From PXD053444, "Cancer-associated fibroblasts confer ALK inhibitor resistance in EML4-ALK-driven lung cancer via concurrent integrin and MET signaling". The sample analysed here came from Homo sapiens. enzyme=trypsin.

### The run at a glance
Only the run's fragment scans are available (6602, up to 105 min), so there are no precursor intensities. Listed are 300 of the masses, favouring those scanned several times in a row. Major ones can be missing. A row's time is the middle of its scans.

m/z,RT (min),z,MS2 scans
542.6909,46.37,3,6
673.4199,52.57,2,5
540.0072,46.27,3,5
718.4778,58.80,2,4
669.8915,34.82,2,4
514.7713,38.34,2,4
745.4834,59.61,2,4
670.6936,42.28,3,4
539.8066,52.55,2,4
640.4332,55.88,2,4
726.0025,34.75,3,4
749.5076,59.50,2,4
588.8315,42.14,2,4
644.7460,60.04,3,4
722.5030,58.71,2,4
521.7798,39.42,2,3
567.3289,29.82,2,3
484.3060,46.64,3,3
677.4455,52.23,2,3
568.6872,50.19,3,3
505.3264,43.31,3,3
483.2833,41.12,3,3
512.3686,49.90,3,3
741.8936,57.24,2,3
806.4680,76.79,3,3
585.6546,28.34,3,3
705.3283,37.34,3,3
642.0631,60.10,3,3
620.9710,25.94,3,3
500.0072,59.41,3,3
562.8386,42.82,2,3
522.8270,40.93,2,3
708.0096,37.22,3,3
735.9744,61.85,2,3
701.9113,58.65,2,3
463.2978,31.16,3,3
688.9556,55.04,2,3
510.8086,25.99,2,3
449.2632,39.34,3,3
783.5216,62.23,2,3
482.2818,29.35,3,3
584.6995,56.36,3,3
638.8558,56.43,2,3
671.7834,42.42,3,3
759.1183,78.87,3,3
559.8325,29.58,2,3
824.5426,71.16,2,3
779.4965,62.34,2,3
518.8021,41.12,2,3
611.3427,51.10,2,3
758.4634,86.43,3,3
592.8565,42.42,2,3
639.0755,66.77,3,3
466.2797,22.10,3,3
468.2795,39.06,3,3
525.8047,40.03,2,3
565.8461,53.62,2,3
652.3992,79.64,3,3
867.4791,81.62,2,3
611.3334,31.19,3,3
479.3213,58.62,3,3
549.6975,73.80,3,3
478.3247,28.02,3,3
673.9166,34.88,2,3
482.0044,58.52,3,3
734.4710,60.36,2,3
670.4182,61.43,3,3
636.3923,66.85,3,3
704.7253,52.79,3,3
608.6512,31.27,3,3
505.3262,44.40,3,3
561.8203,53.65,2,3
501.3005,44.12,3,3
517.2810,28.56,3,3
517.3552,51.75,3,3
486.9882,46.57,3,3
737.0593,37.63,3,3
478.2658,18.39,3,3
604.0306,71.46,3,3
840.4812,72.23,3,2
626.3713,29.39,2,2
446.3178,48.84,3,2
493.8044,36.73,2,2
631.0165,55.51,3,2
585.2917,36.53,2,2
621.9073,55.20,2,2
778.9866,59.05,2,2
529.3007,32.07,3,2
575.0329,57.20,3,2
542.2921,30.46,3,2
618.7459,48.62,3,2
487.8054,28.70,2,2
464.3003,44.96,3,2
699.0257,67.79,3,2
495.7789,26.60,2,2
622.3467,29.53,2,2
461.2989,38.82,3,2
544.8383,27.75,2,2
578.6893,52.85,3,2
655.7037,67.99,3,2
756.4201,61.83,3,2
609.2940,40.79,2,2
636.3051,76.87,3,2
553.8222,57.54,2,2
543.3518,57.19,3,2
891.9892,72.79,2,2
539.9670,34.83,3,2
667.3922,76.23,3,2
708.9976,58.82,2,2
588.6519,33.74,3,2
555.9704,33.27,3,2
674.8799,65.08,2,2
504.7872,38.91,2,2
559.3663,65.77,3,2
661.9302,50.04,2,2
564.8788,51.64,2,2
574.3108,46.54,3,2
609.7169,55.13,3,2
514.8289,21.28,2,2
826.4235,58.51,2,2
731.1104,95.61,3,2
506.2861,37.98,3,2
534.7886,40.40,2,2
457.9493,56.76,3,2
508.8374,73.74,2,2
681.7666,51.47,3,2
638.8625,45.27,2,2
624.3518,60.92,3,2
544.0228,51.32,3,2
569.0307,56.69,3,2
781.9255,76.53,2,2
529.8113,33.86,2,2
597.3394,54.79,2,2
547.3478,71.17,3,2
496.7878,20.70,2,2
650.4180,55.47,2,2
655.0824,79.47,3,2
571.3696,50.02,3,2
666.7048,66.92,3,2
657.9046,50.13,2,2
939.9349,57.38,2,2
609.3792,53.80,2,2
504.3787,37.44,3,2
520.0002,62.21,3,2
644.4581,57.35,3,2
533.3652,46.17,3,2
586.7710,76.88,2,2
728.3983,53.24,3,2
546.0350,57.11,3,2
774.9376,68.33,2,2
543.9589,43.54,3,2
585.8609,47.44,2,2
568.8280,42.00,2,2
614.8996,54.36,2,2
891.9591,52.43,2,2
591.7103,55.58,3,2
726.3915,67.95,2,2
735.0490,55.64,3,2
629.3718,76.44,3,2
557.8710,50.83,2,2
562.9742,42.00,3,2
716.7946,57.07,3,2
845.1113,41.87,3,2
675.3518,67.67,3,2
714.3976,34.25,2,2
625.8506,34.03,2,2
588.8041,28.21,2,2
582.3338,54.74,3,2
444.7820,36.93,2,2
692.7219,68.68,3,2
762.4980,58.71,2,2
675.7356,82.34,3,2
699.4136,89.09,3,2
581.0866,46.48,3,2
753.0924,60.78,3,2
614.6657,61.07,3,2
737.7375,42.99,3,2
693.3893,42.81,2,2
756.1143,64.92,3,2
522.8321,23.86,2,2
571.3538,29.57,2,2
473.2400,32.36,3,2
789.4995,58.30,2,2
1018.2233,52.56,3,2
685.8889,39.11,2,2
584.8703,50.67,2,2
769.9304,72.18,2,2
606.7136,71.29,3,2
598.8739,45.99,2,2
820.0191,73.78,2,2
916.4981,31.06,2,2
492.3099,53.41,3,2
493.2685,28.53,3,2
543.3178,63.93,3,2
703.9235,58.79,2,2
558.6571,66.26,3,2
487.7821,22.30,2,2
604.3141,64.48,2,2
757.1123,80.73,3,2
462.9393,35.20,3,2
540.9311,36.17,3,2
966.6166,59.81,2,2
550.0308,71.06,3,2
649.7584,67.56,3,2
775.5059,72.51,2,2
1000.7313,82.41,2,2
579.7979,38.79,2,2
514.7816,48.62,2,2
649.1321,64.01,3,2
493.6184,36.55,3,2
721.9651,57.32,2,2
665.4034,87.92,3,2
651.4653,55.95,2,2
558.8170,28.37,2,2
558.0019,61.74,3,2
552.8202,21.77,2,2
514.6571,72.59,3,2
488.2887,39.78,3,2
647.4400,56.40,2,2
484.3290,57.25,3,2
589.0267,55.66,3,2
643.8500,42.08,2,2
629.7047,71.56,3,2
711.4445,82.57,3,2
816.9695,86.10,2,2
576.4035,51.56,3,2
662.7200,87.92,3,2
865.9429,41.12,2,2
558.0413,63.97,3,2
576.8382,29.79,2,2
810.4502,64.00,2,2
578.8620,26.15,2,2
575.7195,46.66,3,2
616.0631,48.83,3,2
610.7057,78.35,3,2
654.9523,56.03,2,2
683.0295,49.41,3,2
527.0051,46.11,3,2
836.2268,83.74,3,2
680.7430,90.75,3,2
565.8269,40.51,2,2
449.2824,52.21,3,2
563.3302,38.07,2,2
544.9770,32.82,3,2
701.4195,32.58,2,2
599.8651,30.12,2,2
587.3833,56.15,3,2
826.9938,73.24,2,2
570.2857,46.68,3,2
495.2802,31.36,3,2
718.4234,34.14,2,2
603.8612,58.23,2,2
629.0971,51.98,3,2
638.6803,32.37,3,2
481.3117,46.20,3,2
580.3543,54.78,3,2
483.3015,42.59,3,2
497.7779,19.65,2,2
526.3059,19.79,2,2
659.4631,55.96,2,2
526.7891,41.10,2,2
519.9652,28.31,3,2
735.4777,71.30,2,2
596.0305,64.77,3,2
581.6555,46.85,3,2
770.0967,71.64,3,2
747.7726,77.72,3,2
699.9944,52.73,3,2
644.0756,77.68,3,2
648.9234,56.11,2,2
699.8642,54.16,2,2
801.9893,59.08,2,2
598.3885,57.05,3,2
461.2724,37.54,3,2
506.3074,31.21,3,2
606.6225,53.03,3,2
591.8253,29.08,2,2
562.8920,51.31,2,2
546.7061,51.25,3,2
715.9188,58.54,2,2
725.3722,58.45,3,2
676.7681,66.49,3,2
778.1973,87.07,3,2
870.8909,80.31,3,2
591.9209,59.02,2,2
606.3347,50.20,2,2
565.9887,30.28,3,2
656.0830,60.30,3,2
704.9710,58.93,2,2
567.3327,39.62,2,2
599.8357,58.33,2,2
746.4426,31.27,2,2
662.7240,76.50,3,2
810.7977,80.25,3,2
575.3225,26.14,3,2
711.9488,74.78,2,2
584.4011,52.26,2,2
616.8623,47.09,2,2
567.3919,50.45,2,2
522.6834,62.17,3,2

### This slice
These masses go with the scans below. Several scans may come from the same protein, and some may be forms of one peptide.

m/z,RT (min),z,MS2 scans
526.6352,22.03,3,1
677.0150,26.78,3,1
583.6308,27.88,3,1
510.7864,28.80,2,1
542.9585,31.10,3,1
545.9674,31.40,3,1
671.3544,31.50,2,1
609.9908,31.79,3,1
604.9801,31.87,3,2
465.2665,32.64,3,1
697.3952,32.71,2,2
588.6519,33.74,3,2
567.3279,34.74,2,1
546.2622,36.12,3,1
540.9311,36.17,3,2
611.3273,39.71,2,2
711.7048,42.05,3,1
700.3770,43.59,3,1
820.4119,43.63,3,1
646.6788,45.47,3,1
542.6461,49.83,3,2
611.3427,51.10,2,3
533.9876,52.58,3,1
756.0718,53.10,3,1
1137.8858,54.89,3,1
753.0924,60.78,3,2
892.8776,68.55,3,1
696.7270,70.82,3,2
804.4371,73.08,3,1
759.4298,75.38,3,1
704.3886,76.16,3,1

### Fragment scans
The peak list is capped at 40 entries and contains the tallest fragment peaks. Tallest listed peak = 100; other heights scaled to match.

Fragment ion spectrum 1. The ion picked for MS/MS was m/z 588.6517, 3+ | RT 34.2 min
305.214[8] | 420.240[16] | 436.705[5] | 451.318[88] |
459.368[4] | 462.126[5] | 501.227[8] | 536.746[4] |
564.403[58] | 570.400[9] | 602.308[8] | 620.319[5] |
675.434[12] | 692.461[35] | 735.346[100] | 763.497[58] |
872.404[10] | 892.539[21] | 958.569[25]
Candidate: (tmtpro)-DAEN(deam)HEAQLK(tmtpro)
Conf.: 0.99
Source protein: Nuclear migration protein nudC (NUDC, Q9Y266)
Peak assignments: 451.318 -> y1 +K(tmtpro), 564.403 -> y2 +L, 692.461 -> y3 +Q, 763.497 -> y4 +A, 892.539 -> y5 +E, 420.240 -> b1 +(tmtpro)-D, 620.319 -> b3 +AE, 735.346 -> b4 +N(deam), 872.404 -> b5 +H, 436.705 -> b5(2+), 501.227 -> b6(2+) +E, 536.746 -> b7(2+) +A, 675.434 -> y3-NH3, 602.308 -> b3-H2O, 305.214 -> tag ion

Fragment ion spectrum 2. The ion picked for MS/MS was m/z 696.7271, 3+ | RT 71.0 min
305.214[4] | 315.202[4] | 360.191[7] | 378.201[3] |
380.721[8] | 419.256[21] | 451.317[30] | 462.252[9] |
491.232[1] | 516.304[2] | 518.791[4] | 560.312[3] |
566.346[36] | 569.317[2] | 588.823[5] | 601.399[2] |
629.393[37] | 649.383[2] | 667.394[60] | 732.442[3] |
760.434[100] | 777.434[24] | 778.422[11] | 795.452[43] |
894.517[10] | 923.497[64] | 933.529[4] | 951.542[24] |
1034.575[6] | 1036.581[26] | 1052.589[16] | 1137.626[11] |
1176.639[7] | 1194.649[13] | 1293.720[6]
Candidate: (tmtpro)-NPLMYLTGVQTDK(tmtpro)
Conf.: 0.99
Source protein: Integrin alpha-2 (ITGA2, P17301)
Peak assignments: 451.317 -> y1 +K(tmtpro), 566.346 -> y2 +D, 667.394 -> y3 +T, 795.452 -> y4 +Q, 894.517 -> y5 +V, 951.542 -> y6 +G, 1052.589 -> y7 +T, 419.256 -> b1 +(tmtpro)-N, 516.304 -> b2 +P, 629.393 -> b3 +L, 760.434 -> b4 +M, 923.497 -> b5 +Y, 1036.581 -> b6 +L, 1137.626 -> b7 +T, 1194.649 -> b8 +G, 1293.720 -> b9 +V, 649.383 -> y3-H2O, 777.434 -> y4-H2O, 778.422 -> y4-NH3, 933.529 -> y6-H2O, 1034.575 -> y7-H2O, 1176.639 -> b8-H2O, 601.399 -> a3, 732.442 -> a4, 360.191 -> internal-YLT-H2O, 378.201 -> internal-YLT, 305.214 -> tag ion

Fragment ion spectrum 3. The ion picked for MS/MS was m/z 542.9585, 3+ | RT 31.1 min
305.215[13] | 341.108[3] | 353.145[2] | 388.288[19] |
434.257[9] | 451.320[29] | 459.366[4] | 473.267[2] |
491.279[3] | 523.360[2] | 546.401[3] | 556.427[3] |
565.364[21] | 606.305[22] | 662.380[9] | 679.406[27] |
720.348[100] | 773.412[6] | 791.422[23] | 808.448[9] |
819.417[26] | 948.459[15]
Candidate: (tmtpro)-EGDNVENNK(tmtpro)
Conf.: 0.99
Source protein: Ras GTPase-activating protein 2 (RASA2, Q15283)
Peak assignments: 451.320 -> y1 +K(tmtpro), 565.364 -> y2 +N, 679.406 -> y3 +N, 808.448 -> y4 +E, 434.257 -> b1 +(tmtpro)-E, 491.279 -> b2 +G, 606.305 -> b3 +D, 720.348 -> b4 +N, 819.417 -> b5 +V, 948.459 -> b6 +E, 662.380 -> y3-NH3, 791.422 -> y4-NH3, 473.267 -> b2-H2O, 305.215 -> tag ion

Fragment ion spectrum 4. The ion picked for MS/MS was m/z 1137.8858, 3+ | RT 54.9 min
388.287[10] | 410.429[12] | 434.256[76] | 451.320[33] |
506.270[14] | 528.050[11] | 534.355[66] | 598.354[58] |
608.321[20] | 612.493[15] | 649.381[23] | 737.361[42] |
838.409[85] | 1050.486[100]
Candidate: (tmtpro)-ESSETPDQFMTADETRNLQNVDM(ox)K(tmtpro) via the M+1 peak
Conf.: 0.85
Other possibilities: something else (prob. 0.15)
Source protein: CD44 antigen (CD44, P16070)
Peak assignments: 451.320 -> y1 +K(tmtpro), 598.354 -> y2 +M(ox), 434.256 -> b1 +(tmtpro)-E, 608.321 -> b3 +SS, 737.361 -> b4 +E, 838.409 -> b5 +T, 1050.486 -> b7 +PD, 534.355 -> y2-CH4SO, 649.381 -> y3-CH4SO

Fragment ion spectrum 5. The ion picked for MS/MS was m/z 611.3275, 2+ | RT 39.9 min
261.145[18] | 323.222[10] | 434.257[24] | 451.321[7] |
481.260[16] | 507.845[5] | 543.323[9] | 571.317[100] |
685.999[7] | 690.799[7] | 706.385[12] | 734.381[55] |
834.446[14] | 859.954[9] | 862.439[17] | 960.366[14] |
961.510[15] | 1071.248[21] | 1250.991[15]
Candidate: (tmtpro)-EHYQVLE
Conf.: 0.98
Source protein: Kinectin (KTN1, Q86UP2)
Peak assignments: 261.145 -> y2 +LE, 434.257 -> b1 +(tmtpro)-E, 571.317 -> b2 +H, 734.381 -> b3 +Y, 862.439 -> b4 +Q, 961.510 -> b5 +V, 481.260 -> b5(2+), 543.323 -> a2, 706.385 -> a3, 834.446 -> a4

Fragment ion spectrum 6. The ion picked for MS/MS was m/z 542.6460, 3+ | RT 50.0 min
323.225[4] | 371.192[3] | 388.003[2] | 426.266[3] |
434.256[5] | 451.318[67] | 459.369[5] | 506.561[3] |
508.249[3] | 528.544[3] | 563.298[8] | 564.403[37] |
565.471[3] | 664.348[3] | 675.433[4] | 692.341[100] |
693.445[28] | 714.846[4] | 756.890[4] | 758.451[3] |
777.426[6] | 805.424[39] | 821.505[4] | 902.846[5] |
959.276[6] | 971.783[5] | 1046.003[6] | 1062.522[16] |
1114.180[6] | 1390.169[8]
Candidate: (tmtpro)-EEEIQELK(tmtpro)
Conf.: 0.99
Source protein: cGMP-dependent protein kinase 1 (PRKG1, Q13976)
Peak assignments: 451.318 -> y1 +K(tmtpro), 564.403 -> y2 +L, 693.445 -> y3 +E, 821.505 -> y4 +Q, 434.256 -> b1 +(tmtpro)-E, 563.298 -> b2 +E, 692.341 -> b3 +E, 805.424 -> b4 +I, 1062.522 -> b6 +QE, 675.433 -> y3-H2O, 664.348 -> a3, 777.426 -> a4, 371.192 -> internal-EIQ

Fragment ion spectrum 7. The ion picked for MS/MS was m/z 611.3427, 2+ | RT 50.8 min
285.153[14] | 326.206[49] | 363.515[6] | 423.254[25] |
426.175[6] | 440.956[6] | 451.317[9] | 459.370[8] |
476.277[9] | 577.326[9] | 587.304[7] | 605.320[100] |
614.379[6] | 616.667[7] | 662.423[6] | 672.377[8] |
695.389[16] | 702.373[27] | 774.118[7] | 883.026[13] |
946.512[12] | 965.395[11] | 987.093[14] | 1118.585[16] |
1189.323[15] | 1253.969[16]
Candidate: (tmtpro)-GNEPPPPPL
Conf.: 0.98
Source protein: E3 ubiquitin-protein ligase KCMF1 (KCMF1, Q9P0J7)
Peak assignments: 326.206 -> y3 +PPL, 476.277 -> b2 +(tmtpro)-GN, 605.320 -> b3 +E, 702.373 -> b4 +P, 587.304 -> b3-H2O, 577.326 -> a3

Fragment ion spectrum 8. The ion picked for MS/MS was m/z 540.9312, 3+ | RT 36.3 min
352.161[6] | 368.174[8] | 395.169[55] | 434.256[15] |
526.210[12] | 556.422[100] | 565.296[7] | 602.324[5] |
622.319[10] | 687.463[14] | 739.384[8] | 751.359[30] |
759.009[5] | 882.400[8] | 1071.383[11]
Candidate: (tmtpro)-EMGEMHRELNA
Conf.: 0.99
Source protein: Epithelial cell adhesion molecule (EPCAM, P16422)
Peak assignments: 602.324 -> y5, 739.384 -> y6 +H, 434.256 -> b1 +(tmtpro)-E, 565.296 -> b2 +M, 622.319 -> b3 +G, 751.359 -> b4 +E, 882.400 -> b5 +M

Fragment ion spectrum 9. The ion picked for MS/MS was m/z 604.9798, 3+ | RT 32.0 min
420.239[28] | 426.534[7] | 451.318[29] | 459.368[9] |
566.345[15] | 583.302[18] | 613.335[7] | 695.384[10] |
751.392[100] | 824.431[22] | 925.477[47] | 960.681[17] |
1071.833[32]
Candidate: (tmtpro)-DYPAHTEEDK(tmtpro)
Conf.: 0.99
Source protein: Regulator of microtubule dynamics protein 1 (RMDN1, Q96DB5)
Peak assignments: 451.318 -> y1 +K(tmtpro), 566.345 -> y2 +D, 695.384 -> y3 +E, 824.431 -> y4 +E, 925.477 -> y5 +T, 420.239 -> b1 +(tmtpro)-D, 583.302 -> b2 +Y, 751.392 -> b4 +PA

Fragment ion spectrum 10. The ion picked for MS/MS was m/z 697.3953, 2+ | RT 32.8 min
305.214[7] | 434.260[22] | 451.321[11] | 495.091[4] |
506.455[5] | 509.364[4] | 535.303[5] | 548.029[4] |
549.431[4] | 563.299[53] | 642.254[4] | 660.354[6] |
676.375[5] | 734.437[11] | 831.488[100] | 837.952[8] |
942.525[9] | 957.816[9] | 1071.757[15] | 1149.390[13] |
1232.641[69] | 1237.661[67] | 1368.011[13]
Candidate: (tmtpro)-EEPPGEK(tmtpro)
Conf.: 0.90
Source protein: Mitochondrial inner membrane m-AAA protease component AFG3L2 (AFG3L2, Q9Y4W6)
Peak assignments: 451.321 -> y1 +K(tmtpro), 734.437 -> y4 +PGE, 831.488 -> y5 +P, 434.260 -> b1 +(tmtpro)-E, 563.299 -> b2 +E, 660.354 -> b3 +P, 942.525 -> y6-H2O, 535.303 -> a2, 305.214 -> tag ion

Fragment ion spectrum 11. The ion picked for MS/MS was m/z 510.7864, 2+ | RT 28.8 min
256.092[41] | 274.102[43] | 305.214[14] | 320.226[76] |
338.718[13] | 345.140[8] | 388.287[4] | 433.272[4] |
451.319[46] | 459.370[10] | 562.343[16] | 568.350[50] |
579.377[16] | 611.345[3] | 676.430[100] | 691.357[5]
Candidate: (ac)-SSGAPQK(tmtpro)
Conf.: 0.98
Source protein: Protein phosphatase 1F (PPM1F, P49593)
Peak assignments: 451.319 -> y1 +K(tmtpro), 579.377 -> y2 +Q, 676.430 -> y3 +P, 274.102 -> b3 +(ac)-SSG, 345.140 -> b4 +A, 256.092 -> b3-H2O, 305.214 -> tag ion

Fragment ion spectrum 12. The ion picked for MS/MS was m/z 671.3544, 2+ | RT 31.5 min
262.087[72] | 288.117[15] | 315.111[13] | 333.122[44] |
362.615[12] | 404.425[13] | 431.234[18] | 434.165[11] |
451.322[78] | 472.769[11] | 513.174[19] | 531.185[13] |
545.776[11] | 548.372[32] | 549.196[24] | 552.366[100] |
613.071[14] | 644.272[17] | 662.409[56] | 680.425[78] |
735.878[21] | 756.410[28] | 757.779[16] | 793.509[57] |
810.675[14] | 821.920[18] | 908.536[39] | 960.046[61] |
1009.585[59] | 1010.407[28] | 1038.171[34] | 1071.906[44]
Candidate: TC(cam)ATDLQTK(tmtpro)
Conf.: 0.99
Source protein: 3'(2'),5'-bisphosphate nucleotidase 1 (BPNT1, O95861)
Peak assignments: 451.322 -> y1 +K(tmtpro), 552.366 -> y2 +T, 680.425 -> y3 +Q, 793.509 -> y4 +L, 908.536 -> y5 +D, 1009.585 -> y6 +T, 262.087 -> b2 +TC(cam), 333.122 -> b3 +A, 434.165 -> b4 +T, 549.196 -> b5 +D, 662.409 -> y3-H2O, 315.111 -> b3-H2O, 531.185 -> b5-H2O, 644.272 -> b6-H2O, 288.117 -> internal-ATD

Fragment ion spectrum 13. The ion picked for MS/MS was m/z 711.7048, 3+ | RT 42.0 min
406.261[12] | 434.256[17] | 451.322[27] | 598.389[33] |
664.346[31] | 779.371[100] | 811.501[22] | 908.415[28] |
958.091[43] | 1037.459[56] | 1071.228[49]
Candidate: (tmtpro)-ETEDEEERNVFK(tmtpro)
Conf.: 0.99
Source protein: Translational activator of cytochrome c oxidase 1 (TACO1, Q9BSH4)
Peak assignments: 451.322 -> y1 +K(tmtpro), 598.389 -> y2 +F, 811.501 -> y4 +NV, 434.256 -> b1 +(tmtpro)-E, 664.346 -> b3 +TE, 779.371 -> b4 +D, 908.415 -> b5 +E, 1037.459 -> b6 +E

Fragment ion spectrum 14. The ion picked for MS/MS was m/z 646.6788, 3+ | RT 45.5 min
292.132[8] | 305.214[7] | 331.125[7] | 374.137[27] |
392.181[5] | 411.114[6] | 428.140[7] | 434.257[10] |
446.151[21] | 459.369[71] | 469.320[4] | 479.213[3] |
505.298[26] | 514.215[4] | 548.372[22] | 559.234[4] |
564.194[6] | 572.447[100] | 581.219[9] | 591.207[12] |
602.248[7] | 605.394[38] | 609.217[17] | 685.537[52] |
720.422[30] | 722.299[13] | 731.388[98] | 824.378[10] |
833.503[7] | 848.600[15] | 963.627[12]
Candidate: (tmtpro)-EAPEPM(ox)ELDGPK(tmtpro) via the M+1 peak
Conf.: 0.98
Source protein: Signal transducer and activator of transcription 1-alpha/beta (STAT1, P42224)
Peak assignments: 548.372 -> y2 +PK(tmtpro), 605.394 -> y3 +G, 720.422 -> y4 +D, 833.503 -> y5 +L, 434.257 -> b1 +(tmtpro)-E, 505.298 -> b2 +A, 731.388 -> b4 +PE, 374.137 -> internal-EPM(ox), 602.248 -> internal-PM(ox)ELD, 305.214 -> tag ion

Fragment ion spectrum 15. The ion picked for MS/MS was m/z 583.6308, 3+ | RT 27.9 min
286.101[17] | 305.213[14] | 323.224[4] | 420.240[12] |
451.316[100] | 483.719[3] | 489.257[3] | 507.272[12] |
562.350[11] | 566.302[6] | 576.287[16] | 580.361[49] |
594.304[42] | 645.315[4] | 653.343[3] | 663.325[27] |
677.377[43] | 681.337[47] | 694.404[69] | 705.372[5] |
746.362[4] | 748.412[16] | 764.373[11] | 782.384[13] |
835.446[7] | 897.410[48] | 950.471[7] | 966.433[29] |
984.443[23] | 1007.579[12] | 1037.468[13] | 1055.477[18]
Candidate: (tmtpro)-DSSSTDSANEK(tmtpro)
Conf.: 0.99
Source protein: SPATS2-like protein (SPATS2L, Q9NUQ6)
Peak assignments: 451.316 -> y1 +K(tmtpro), 580.361 -> y2 +E, 694.404 -> y3 +N, 420.240 -> b1 +(tmtpro)-D, 507.272 -> b2 +S, 594.304 -> b3 +S, 681.337 -> b4 +S, 782.384 -> b5 +T, 897.410 -> b6 +D, 984.443 -> b7 +S, 1055.477 -> b8 +A, 562.350 -> y2-H2O, 677.377 -> y3-NH3, 748.412 -> y4-NH3, 835.446 -> y5-NH3, 950.471 -> y6-NH3, 489.257 -> b2-H2O, 663.325 -> b4-H2O, 764.373 -> b5-H2O, 966.433 -> b7-H2O, 1037.468 -> b8-H2O, 653.343 -> a4, 305.213 -> tag ion

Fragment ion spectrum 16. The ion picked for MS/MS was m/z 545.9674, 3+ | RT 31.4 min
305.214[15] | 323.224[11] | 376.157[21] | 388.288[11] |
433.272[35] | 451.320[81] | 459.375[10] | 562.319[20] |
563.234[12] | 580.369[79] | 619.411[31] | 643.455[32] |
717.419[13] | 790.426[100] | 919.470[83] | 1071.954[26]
Candidate: (tmtpro)-QELDEHEK(tmtpro)
Conf.: 0.99
Source protein: Structural maintenance of chromosomes flexible hinge domain-containing protein 1 (SMCHD1, A6NHR9)
Peak assignments: 451.320 -> y1 +K(tmtpro), 580.369 -> y2 +E, 717.419 -> y3 +H, 433.272 -> b1 +(tmtpro)-Q, 562.319 -> b2 +E, 790.426 -> b4 +LD, 919.470 -> b5 +E, 305.214 -> tag ion

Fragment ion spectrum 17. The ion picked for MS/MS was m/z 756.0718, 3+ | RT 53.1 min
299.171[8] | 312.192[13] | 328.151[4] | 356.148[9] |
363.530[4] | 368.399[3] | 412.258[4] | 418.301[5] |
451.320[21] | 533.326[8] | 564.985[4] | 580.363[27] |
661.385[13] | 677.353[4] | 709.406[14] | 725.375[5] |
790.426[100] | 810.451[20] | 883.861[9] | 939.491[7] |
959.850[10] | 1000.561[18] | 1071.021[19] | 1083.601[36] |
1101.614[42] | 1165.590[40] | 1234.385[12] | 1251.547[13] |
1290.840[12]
Candidate: (tmtpro)-IDGAEPLTPEETEEK(tmtpro)
Conf.: 0.99
Source protein: SWI/SNF-related matrix-associated actin-dependent regulator of chromatin subfamily A member 1 (SMARCA1, P28370)
Peak assignments: 451.320 -> y1 +K(tmtpro), 580.363 -> y2 +E, 709.406 -> y3 +E, 810.451 -> y4 +T, 939.491 -> y5 +E, 1165.590 -> y7 +PE, 418.301 -> b1 +(tmtpro)-I, 533.326 -> b2 +D, 661.385 -> b4 +GA, 790.426 -> b5 +E, 1000.561 -> b7 +PL, 1101.614 -> b8 +T, 1083.601 -> b8-H2O, 312.192 -> internal-PLT, 328.151 -> internal-TPE, 356.148 -> internal-PEE

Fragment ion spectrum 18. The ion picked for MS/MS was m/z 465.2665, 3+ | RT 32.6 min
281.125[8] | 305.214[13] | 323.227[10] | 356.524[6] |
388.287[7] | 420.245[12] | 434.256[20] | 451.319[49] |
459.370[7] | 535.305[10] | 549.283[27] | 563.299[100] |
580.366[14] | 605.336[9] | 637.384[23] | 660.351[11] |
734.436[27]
The same neutral mass as scan 10, at another charge and at about the same time. Recurring here: that scan's b1, b2, b3, y1 and y4.
Candidate: (tmtpro)-EEPPGEK(tmtpro)
Conf.: 0.99
Source protein: Mitochondrial inner membrane m-AAA protease component AFG3L2 (AFG3L2, Q9Y4W6)
Peak assignments: 451.319 -> y1 +K(tmtpro), 580.366 -> y2 +E, 637.384 -> y3 +G, 734.436 -> y4 +P, 434.256 -> b1 +(tmtpro)-E, 563.299 -> b2 +E, 660.351 -> b3 +P, 535.305 -> a2, 305.214 -> tag ion

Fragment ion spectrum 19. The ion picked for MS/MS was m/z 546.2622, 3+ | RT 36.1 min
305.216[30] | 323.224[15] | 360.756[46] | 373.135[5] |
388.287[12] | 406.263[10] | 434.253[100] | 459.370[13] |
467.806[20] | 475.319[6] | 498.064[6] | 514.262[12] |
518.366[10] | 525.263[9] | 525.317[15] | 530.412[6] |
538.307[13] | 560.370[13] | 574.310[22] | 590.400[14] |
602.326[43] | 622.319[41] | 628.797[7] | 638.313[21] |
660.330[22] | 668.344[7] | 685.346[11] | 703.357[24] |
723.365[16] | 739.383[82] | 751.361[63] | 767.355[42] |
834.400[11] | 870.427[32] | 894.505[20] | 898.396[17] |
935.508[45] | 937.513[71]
Compared with scan 8, this peptide measures about 15.99 Da heavier. The peaks in common include that scan's b1, y5 and y6. Shifted by that mass: that scan's b3 to 638.313, b4 to 767.355, b5 to 898.396.
Candidate: (tmtpro)-EM(ox)GEMHRELNA
Conf.: 0.90
Other possibilities: (tmtpro)-EMGEM(ox)HRELNA (prob. 0.05)
Too few site-determining ions to place the modification firmly.
Source protein: Epithelial cell adhesion molecule (EPCAM, P16422)
Peak assignments (best match): 602.326 -> y5, 739.383 -> y6 +H, 870.427 -> y7 +M, 434.253 -> b1 +(tmtpro)-E, 638.313 -> b3 +M(ox)G, 767.355 -> b4 +E, 898.396 -> b5 +M, 703.357 -> b4-CH4SO, 834.400 -> b5-CH4SO, 406.263 -> a1, 305.216 -> tag ion

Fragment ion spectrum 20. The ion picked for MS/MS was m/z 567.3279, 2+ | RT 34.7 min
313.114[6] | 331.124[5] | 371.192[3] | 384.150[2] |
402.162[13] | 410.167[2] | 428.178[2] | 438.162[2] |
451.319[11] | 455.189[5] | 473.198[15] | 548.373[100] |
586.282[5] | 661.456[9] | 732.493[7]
Candidate: DSQAALPK(tmtpro)
Conf.: 0.99
Source protein: Drebrin (DBN1, Q16643)
Peak assignments: 451.319 -> y1 +K(tmtpro), 548.373 -> y2 +P, 661.456 -> y3 +L, 732.493 -> y4 +A, 331.124 -> b3 +DSQ, 402.162 -> b4 +A, 473.198 -> b5 +A, 586.282 -> b6 +L, 313.114 -> b3-H2O, 384.150 -> b4-H2O, 455.189 -> b5-H2O

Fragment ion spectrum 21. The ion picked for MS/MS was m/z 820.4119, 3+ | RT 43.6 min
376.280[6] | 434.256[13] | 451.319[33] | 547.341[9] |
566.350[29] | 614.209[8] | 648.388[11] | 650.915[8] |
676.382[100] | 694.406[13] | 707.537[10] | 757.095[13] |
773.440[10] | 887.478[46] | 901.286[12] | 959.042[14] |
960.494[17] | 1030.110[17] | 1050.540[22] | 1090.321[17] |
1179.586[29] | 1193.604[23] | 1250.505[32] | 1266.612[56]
Candidate: (tmtpro)-EIEPNYESPSSNNQDK(tmtpro)
Conf.: 0.99
Source protein: Inactive tyrosine-protein kinase PEAK1 (PEAK1, Q9H792)
Peak assignments: 451.319 -> y1 +K(tmtpro), 566.350 -> y2 +D, 694.406 -> y3 +Q, 1193.604 -> y8, 434.256 -> b1 +(tmtpro)-E, 547.341 -> b2 +I, 676.382 -> b3 +E, 773.440 -> b4 +P, 887.478 -> b5 +N, 1050.540 -> b6 +Y, 1179.586 -> b7 +E, 1266.612 -> b8 +S, 648.388 -> a3

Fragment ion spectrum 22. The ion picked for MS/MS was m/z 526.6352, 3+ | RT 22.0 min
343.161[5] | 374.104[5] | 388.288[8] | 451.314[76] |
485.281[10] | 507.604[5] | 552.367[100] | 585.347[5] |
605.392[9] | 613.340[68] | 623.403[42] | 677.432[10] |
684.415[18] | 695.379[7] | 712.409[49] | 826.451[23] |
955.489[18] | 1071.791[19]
Candidate: VRQTQVNEATK(tmtpro)
Conf.: 0.99
Source protein: U4/U6 small nuclear ribonucleoprotein Prp31 (PRPF31, Q8WWY3)
Peak assignments: 451.314 -> y1 +K(tmtpro), 552.367 -> y2 +T, 623.403 -> y3 +A, 485.281 -> b4, 613.340 -> b5 +Q, 712.409 -> b6 +V, 826.451 -> b7 +N, 955.489 -> b8 +E, 605.392 -> y3-H2O, 695.379 -> b6-NH3, 585.347 -> a5, 684.415 -> a6, 343.161 -> internal-VNE

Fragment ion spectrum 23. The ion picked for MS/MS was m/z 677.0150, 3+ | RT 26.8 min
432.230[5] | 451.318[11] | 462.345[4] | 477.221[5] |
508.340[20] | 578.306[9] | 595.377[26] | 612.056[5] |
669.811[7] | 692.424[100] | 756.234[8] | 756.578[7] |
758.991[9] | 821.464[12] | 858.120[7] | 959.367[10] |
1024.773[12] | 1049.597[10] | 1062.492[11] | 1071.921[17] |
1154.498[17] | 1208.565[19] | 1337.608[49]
Candidate: (tmtpro)-RASEDSEEEPSGK(tmtpro)
Conf.: 0.99
Source protein: MICAL-like protein 2 (MICALL2, Q8IY33)
Peak assignments: 451.318 -> y1 +K(tmtpro), 508.340 -> y2 +G, 692.424 -> y4 +PS, 821.464 -> y5 +E, 432.230 -> b5(2+), 1208.565 -> b8 +SEE, 1337.608 -> b9 +E, 1062.492 -> b7-NH3

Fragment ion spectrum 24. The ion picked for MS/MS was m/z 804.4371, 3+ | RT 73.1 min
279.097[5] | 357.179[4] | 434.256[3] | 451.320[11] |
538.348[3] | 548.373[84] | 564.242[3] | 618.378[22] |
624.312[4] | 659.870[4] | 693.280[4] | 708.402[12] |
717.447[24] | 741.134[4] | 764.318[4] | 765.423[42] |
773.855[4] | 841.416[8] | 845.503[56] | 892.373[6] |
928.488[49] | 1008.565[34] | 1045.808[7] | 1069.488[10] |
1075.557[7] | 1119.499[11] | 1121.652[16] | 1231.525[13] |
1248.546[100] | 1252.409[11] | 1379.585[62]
Candidate: (tmtpro)-ELAVQYLNTFYGC(cam)PK(tmtpro)
Conf.: 0.99
Source protein: 72 kDa type IV collagenase (MMP2, P08253)
Peak assignments: 451.320 -> y1 +K(tmtpro), 548.373 -> y2 +P, 708.402 -> y3 +C(cam), 765.423 -> y4 +G, 928.488 -> y5 +Y, 1075.557 -> y6 +F, 434.256 -> b1 +(tmtpro)-E, 618.378 -> b3 +LA, 717.447 -> b4 +V, 845.503 -> b5 +Q, 1008.565 -> b6 +Y, 1121.652 -> b7 +L

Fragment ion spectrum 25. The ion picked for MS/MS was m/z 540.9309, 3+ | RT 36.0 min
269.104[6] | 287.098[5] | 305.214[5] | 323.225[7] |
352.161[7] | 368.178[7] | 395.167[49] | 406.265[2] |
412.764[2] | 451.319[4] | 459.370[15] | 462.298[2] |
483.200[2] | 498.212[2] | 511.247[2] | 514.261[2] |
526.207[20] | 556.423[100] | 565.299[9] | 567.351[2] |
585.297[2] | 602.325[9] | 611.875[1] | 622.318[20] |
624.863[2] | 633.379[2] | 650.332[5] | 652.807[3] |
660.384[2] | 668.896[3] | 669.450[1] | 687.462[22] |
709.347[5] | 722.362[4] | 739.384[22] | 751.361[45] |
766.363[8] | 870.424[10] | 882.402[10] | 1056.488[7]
Same precursor as scan 8 and at about the same time. Shared peaks include scan 8's b2, b3, b4, b5, y5 and y6.
Candidate: (tmtpro)-EMGEMHRELNA
Conf.: 0.99
Source protein: Epithelial cell adhesion molecule (EPCAM, P16422)
Peak assignments: 602.325 -> y5, 739.384 -> y6 +H, 870.424 -> y7 +M, 1056.488 -> y9 +GE, 565.299 -> b2 +(tmtpro)-EM, 622.318 -> b3 +G, 751.361 -> b4 +E, 882.402 -> b5 +M, 652.807 -> b8(2+) +HRE, 709.347 -> b9(2+) +L, 766.363 -> b10(2+) +N, 585.297 -> y5-NH3, 722.362 -> y6-NH3, 406.265 -> a1, 305.214 -> tag ion

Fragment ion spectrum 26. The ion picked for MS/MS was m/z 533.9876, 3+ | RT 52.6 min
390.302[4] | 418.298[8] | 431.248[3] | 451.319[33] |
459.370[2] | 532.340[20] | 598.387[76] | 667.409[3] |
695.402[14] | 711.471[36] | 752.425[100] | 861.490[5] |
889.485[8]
Candidate: (tmtpro)-INYGHLFK(tmtpro)
Conf.: 0.99
Source protein: Regulator of microtubule dynamics protein 2 (RMDN2, Q96LZ7)
Peak assignments: 451.319 -> y1 +K(tmtpro), 598.387 -> y2 +F, 711.471 -> y3 +L, 418.298 -> b1 +(tmtpro)-I, 532.340 -> b2 +N, 695.402 -> b3 +Y, 752.425 -> b4 +G, 889.485 -> b5 +H, 390.302 -> a1, 667.409 -> a3, 861.490 -> a5

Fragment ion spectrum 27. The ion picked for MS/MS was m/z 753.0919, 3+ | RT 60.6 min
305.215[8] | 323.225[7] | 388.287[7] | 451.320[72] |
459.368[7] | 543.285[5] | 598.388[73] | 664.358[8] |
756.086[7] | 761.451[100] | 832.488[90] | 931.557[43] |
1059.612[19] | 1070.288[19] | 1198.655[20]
Candidate: (tmtpro)-RSPYNYLQVAYFK(tmtpro)
Conf.: 0.99
Source protein: Prolyl 3-hydroxylase 1 (P3H1, Q32P28)
Peak assignments: 451.320 -> y1 +K(tmtpro), 598.388 -> y2 +F, 761.451 -> y3 +Y, 832.488 -> y4 +A, 931.557 -> y5 +V, 1059.612 -> y6 +Q, 543.285 -> b6(2+), 1198.655 -> b7 +L, 305.215 -> tag ion

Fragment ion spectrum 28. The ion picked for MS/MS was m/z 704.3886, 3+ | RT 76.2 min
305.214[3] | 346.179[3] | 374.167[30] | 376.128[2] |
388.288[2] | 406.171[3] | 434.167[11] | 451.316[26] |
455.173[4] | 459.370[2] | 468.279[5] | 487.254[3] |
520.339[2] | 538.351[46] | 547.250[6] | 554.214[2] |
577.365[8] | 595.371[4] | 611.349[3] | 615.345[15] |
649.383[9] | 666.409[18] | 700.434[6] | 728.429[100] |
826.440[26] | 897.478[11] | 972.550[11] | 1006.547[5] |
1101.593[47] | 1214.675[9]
Candidate: (tmtpro)-YFLPFELAC(cam)QSK(tmtpro)
Conf.: 0.99
Source protein: Brefeldin A-inhibited guanine nucleotide-exchange protein 1 (ARFGEF1, Q9Y6D6) (or a close relative)
Peak assignments: 451.316 -> y1 +K(tmtpro), 538.351 -> y2 +S, 666.409 -> y3 +Q, 826.440 -> y4 +C(cam), 897.478 -> y5 +A, 468.279 -> b1 +(tmtpro)-Y, 615.345 -> b2 +F, 728.429 -> b3 +L, 972.550 -> b5 +PF, 1101.593 -> b6 +E, 1214.675 -> b7 +L, 520.339 -> y2-H2O, 649.383 -> y3-NH3, 700.434 -> a3, 376.128 -> internal-C(cam)QS, 487.254 -> internal-LPFE, 305.214 -> tag ion

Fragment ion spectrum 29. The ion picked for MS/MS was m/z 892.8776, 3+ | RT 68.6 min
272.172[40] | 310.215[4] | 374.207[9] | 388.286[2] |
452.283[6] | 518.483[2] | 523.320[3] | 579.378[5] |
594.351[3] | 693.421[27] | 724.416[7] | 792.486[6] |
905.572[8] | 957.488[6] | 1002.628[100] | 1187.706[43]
Candidate: (tmtpro)-TRIAEVGGVPYLLPLVNQK(tmtpro) via the M+1 peak
Conf.: 0.90
Source protein: Ester hydrolase C11orf54 (C11orf54, Q9H0W9)
Peak assignments: 579.378 -> y2 +QK(tmtpro), 693.421 -> y3 +N, 792.486 -> y4 +V, 905.572 -> y5 +L, 1002.628 -> y6 +P, 1187.706 -> b9, 594.351 -> b9(2+), 724.416 -> b11(2+) +PY, 310.215 -> internal-PLV, 374.207 -> internal-PYL

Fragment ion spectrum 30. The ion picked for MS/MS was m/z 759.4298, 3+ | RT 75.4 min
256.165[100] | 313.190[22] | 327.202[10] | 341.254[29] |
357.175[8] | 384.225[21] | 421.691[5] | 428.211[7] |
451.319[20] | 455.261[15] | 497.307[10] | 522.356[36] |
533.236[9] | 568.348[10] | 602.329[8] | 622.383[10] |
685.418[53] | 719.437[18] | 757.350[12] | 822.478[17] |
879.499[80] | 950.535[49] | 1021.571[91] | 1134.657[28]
Candidate: IAALQAFADQLIAAGHYAK(tmtpro)
Conf.: 0.99
Source protein: Spectrin alpha chain, non-erythrocytic 1 (SPTAN1, Q13813)
Peak assignments: 451.319 -> y1 +K(tmtpro), 522.356 -> y2 +A, 685.418 -> y3 +Y, 822.478 -> y4 +H, 879.499 -> y5 +G, 950.535 -> y6 +A, 1021.571 -> y7 +A, 1134.657 -> y8 +I, 256.165 -> b3 +IAA, 497.307 -> b5 +LQ, 568.348 -> b6 +A, 357.175 -> internal-DQL, 384.225 -> internal-AALQ, 428.211 -> internal-ADQL

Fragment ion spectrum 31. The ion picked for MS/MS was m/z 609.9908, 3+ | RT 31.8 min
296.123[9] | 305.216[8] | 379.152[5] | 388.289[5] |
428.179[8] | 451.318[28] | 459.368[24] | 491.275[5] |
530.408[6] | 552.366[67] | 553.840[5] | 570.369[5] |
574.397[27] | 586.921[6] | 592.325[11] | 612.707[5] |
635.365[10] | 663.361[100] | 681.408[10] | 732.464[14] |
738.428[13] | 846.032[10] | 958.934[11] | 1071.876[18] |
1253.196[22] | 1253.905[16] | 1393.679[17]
Candidate: (tmtpro)-EGTAPSENGETK(tmtpro)
Conf.: 0.99
Source protein: High mobility group nucleosome-binding domain-containing protein 3 (HMGN3, Q15651)
Peak assignments: 451.318 -> y1 +K(tmtpro), 552.366 -> y2 +T, 681.408 -> y3 +E, 738.428 -> y4 +G, 491.275 -> b2 +(tmtpro)-EG, 592.325 -> b3 +T, 663.361 -> b4 +A, 635.365 -> a4, 428.179 -> internal-PSEN, 305.216 -> tag ion

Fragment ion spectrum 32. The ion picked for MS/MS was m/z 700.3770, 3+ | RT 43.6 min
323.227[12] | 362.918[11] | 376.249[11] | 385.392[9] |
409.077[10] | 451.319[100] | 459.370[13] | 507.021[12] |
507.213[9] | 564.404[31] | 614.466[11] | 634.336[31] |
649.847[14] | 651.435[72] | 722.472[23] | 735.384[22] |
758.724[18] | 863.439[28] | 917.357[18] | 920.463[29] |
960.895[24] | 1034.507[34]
Candidate: (tmtpro)-AEETQGNVDEASLK(tmtpro)
Conf.: 0.99
Source protein: Actin remodeling regulator NHS (NHS, Q6T4R5)
Peak assignments: 451.319 -> y1 +K(tmtpro), 564.404 -> y2 +L, 651.435 -> y3 +S, 722.472 -> y4 +A, 376.249 -> b1 +(tmtpro)-A, 634.336 -> b3 +EE, 735.384 -> b4 +T, 863.439 -> b5 +Q, 920.463 -> b6 +G, 1034.507 -> b7 +N

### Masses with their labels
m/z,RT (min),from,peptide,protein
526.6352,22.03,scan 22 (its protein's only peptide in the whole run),VRQTQVNEATK(tmtpro),PRPF31 (rests on one peptide)
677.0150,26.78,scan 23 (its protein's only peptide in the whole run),(tmtpro)-RASEDSEEEPSGK(tmtpro),MICALL2 (rests on one peptide)
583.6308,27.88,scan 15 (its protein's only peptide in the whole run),(tmtpro)-DSSSTDSANEK(tmtpro),SPATS2L (rests on one peptide)
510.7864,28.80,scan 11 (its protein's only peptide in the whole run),(ac)-SSGAPQK(tmtpro),PPM1F (rests on one peptide)
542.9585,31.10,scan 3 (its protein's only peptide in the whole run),(tmtpro)-EGDNVENNK(tmtpro),RASA2 (rests on one peptide)
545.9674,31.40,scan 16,(tmtpro)-QELDEHEK(tmtpro),SMCHD1
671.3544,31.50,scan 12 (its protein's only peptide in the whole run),TC(cam)ATDLQTK(tmtpro),BPNT1 (rests on one peptide)
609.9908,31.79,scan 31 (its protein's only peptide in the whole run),(tmtpro)-EGTAPSENGETK(tmtpro),HMGN3 (rests on one peptide)
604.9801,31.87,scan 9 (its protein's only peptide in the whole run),(tmtpro)-DYPAHTEEDK(tmtpro),RMDN1 (rests on one peptide)
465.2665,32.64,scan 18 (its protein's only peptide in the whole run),(tmtpro)-EEPPGEK(tmtpro),AFG3L2 (rests on one peptide)
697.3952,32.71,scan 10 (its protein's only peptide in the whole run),(tmtpro)-EEPPGEK(tmtpro),AFG3L2 (rests on one peptide)
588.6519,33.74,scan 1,(tmtpro)-DAEN(deam)HEAQLK(tmtpro),NUDC
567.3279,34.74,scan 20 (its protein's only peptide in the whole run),DSQAALPK(tmtpro),DBN1 (rests on one peptide)
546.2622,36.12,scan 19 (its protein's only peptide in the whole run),(tmtpro)-EM(ox)GEMHRELNA (site uncertain),EPCAM (rests on one peptide)
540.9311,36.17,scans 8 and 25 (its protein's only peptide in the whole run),(tmtpro)-EMGEMHRELNA,EPCAM (rests on one peptide)
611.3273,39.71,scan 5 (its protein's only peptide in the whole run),(tmtpro)-EHYQVLE,KTN1 (rests on one peptide)
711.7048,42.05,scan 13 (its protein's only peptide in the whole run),(tmtpro)-ETEDEEERNVFK(tmtpro),TACO1 (rests on one peptide)
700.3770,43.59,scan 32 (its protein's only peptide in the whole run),(tmtpro)-AEETQGNVDEASLK(tmtpro),NHS (rests on one peptide)
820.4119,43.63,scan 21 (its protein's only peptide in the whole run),(tmtpro)-EIEPNYESPSSNNQDK(tmtpro),PEAK1 (rests on one peptide)
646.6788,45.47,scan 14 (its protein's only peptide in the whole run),(tmtpro)-EAPEPM(ox)ELDGPK(tmtpro) via the M+1 peak,STAT1 (rests on one peptide)
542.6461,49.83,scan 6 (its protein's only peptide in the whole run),(tmtpro)-EEEIQELK(tmtpro),PRKG1 (rests on one peptide)
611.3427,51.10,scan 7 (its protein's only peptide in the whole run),(tmtpro)-GNEPPPPPL,KCMF1 (rests on one peptide)
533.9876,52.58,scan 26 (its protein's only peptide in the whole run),(tmtpro)-INYGHLFK(tmtpro),RMDN2 (rests on one peptide)
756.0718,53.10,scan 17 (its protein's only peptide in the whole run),(tmtpro)-IDGAEPLTPEETEEK(tmtpro),SMARCA1 (rests on one peptide)
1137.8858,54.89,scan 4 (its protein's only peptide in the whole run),(tmtpro)-ESSETPDQFMTADETRNLQNVDM(ox)K(tmtpro) via the M+1 peak,CD44 (rests on one peptide)
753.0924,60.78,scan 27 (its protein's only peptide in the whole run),(tmtpro)-RSPYNYLQVAYFK(tmtpro),P3H1 (rests on one peptide)
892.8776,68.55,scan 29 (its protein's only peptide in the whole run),(tmtpro)-TRIAEVGGVPYLLPLVNQK(tmtpro) via the M+1 peak,C11orf54 (rests on one peptide)
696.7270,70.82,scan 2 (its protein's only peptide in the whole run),(tmtpro)-NPLMYLTGVQTDK(tmtpro),ITGA2 (rests on one peptide)
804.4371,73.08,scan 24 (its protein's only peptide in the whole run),(tmtpro)-ELAVQYLNTFYGC(cam)PK(tmtpro),MMP2 (rests on one peptide)
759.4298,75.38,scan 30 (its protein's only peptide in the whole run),IAALQAFADQLIAAGHYAK(tmtpro),SPTAN1 (rests on one peptide)
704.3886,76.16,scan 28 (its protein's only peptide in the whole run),(tmtpro)-YFLPFELAC(cam)QSK(tmtpro),ARFGEF1 (or a close relative) (rests on one peptide)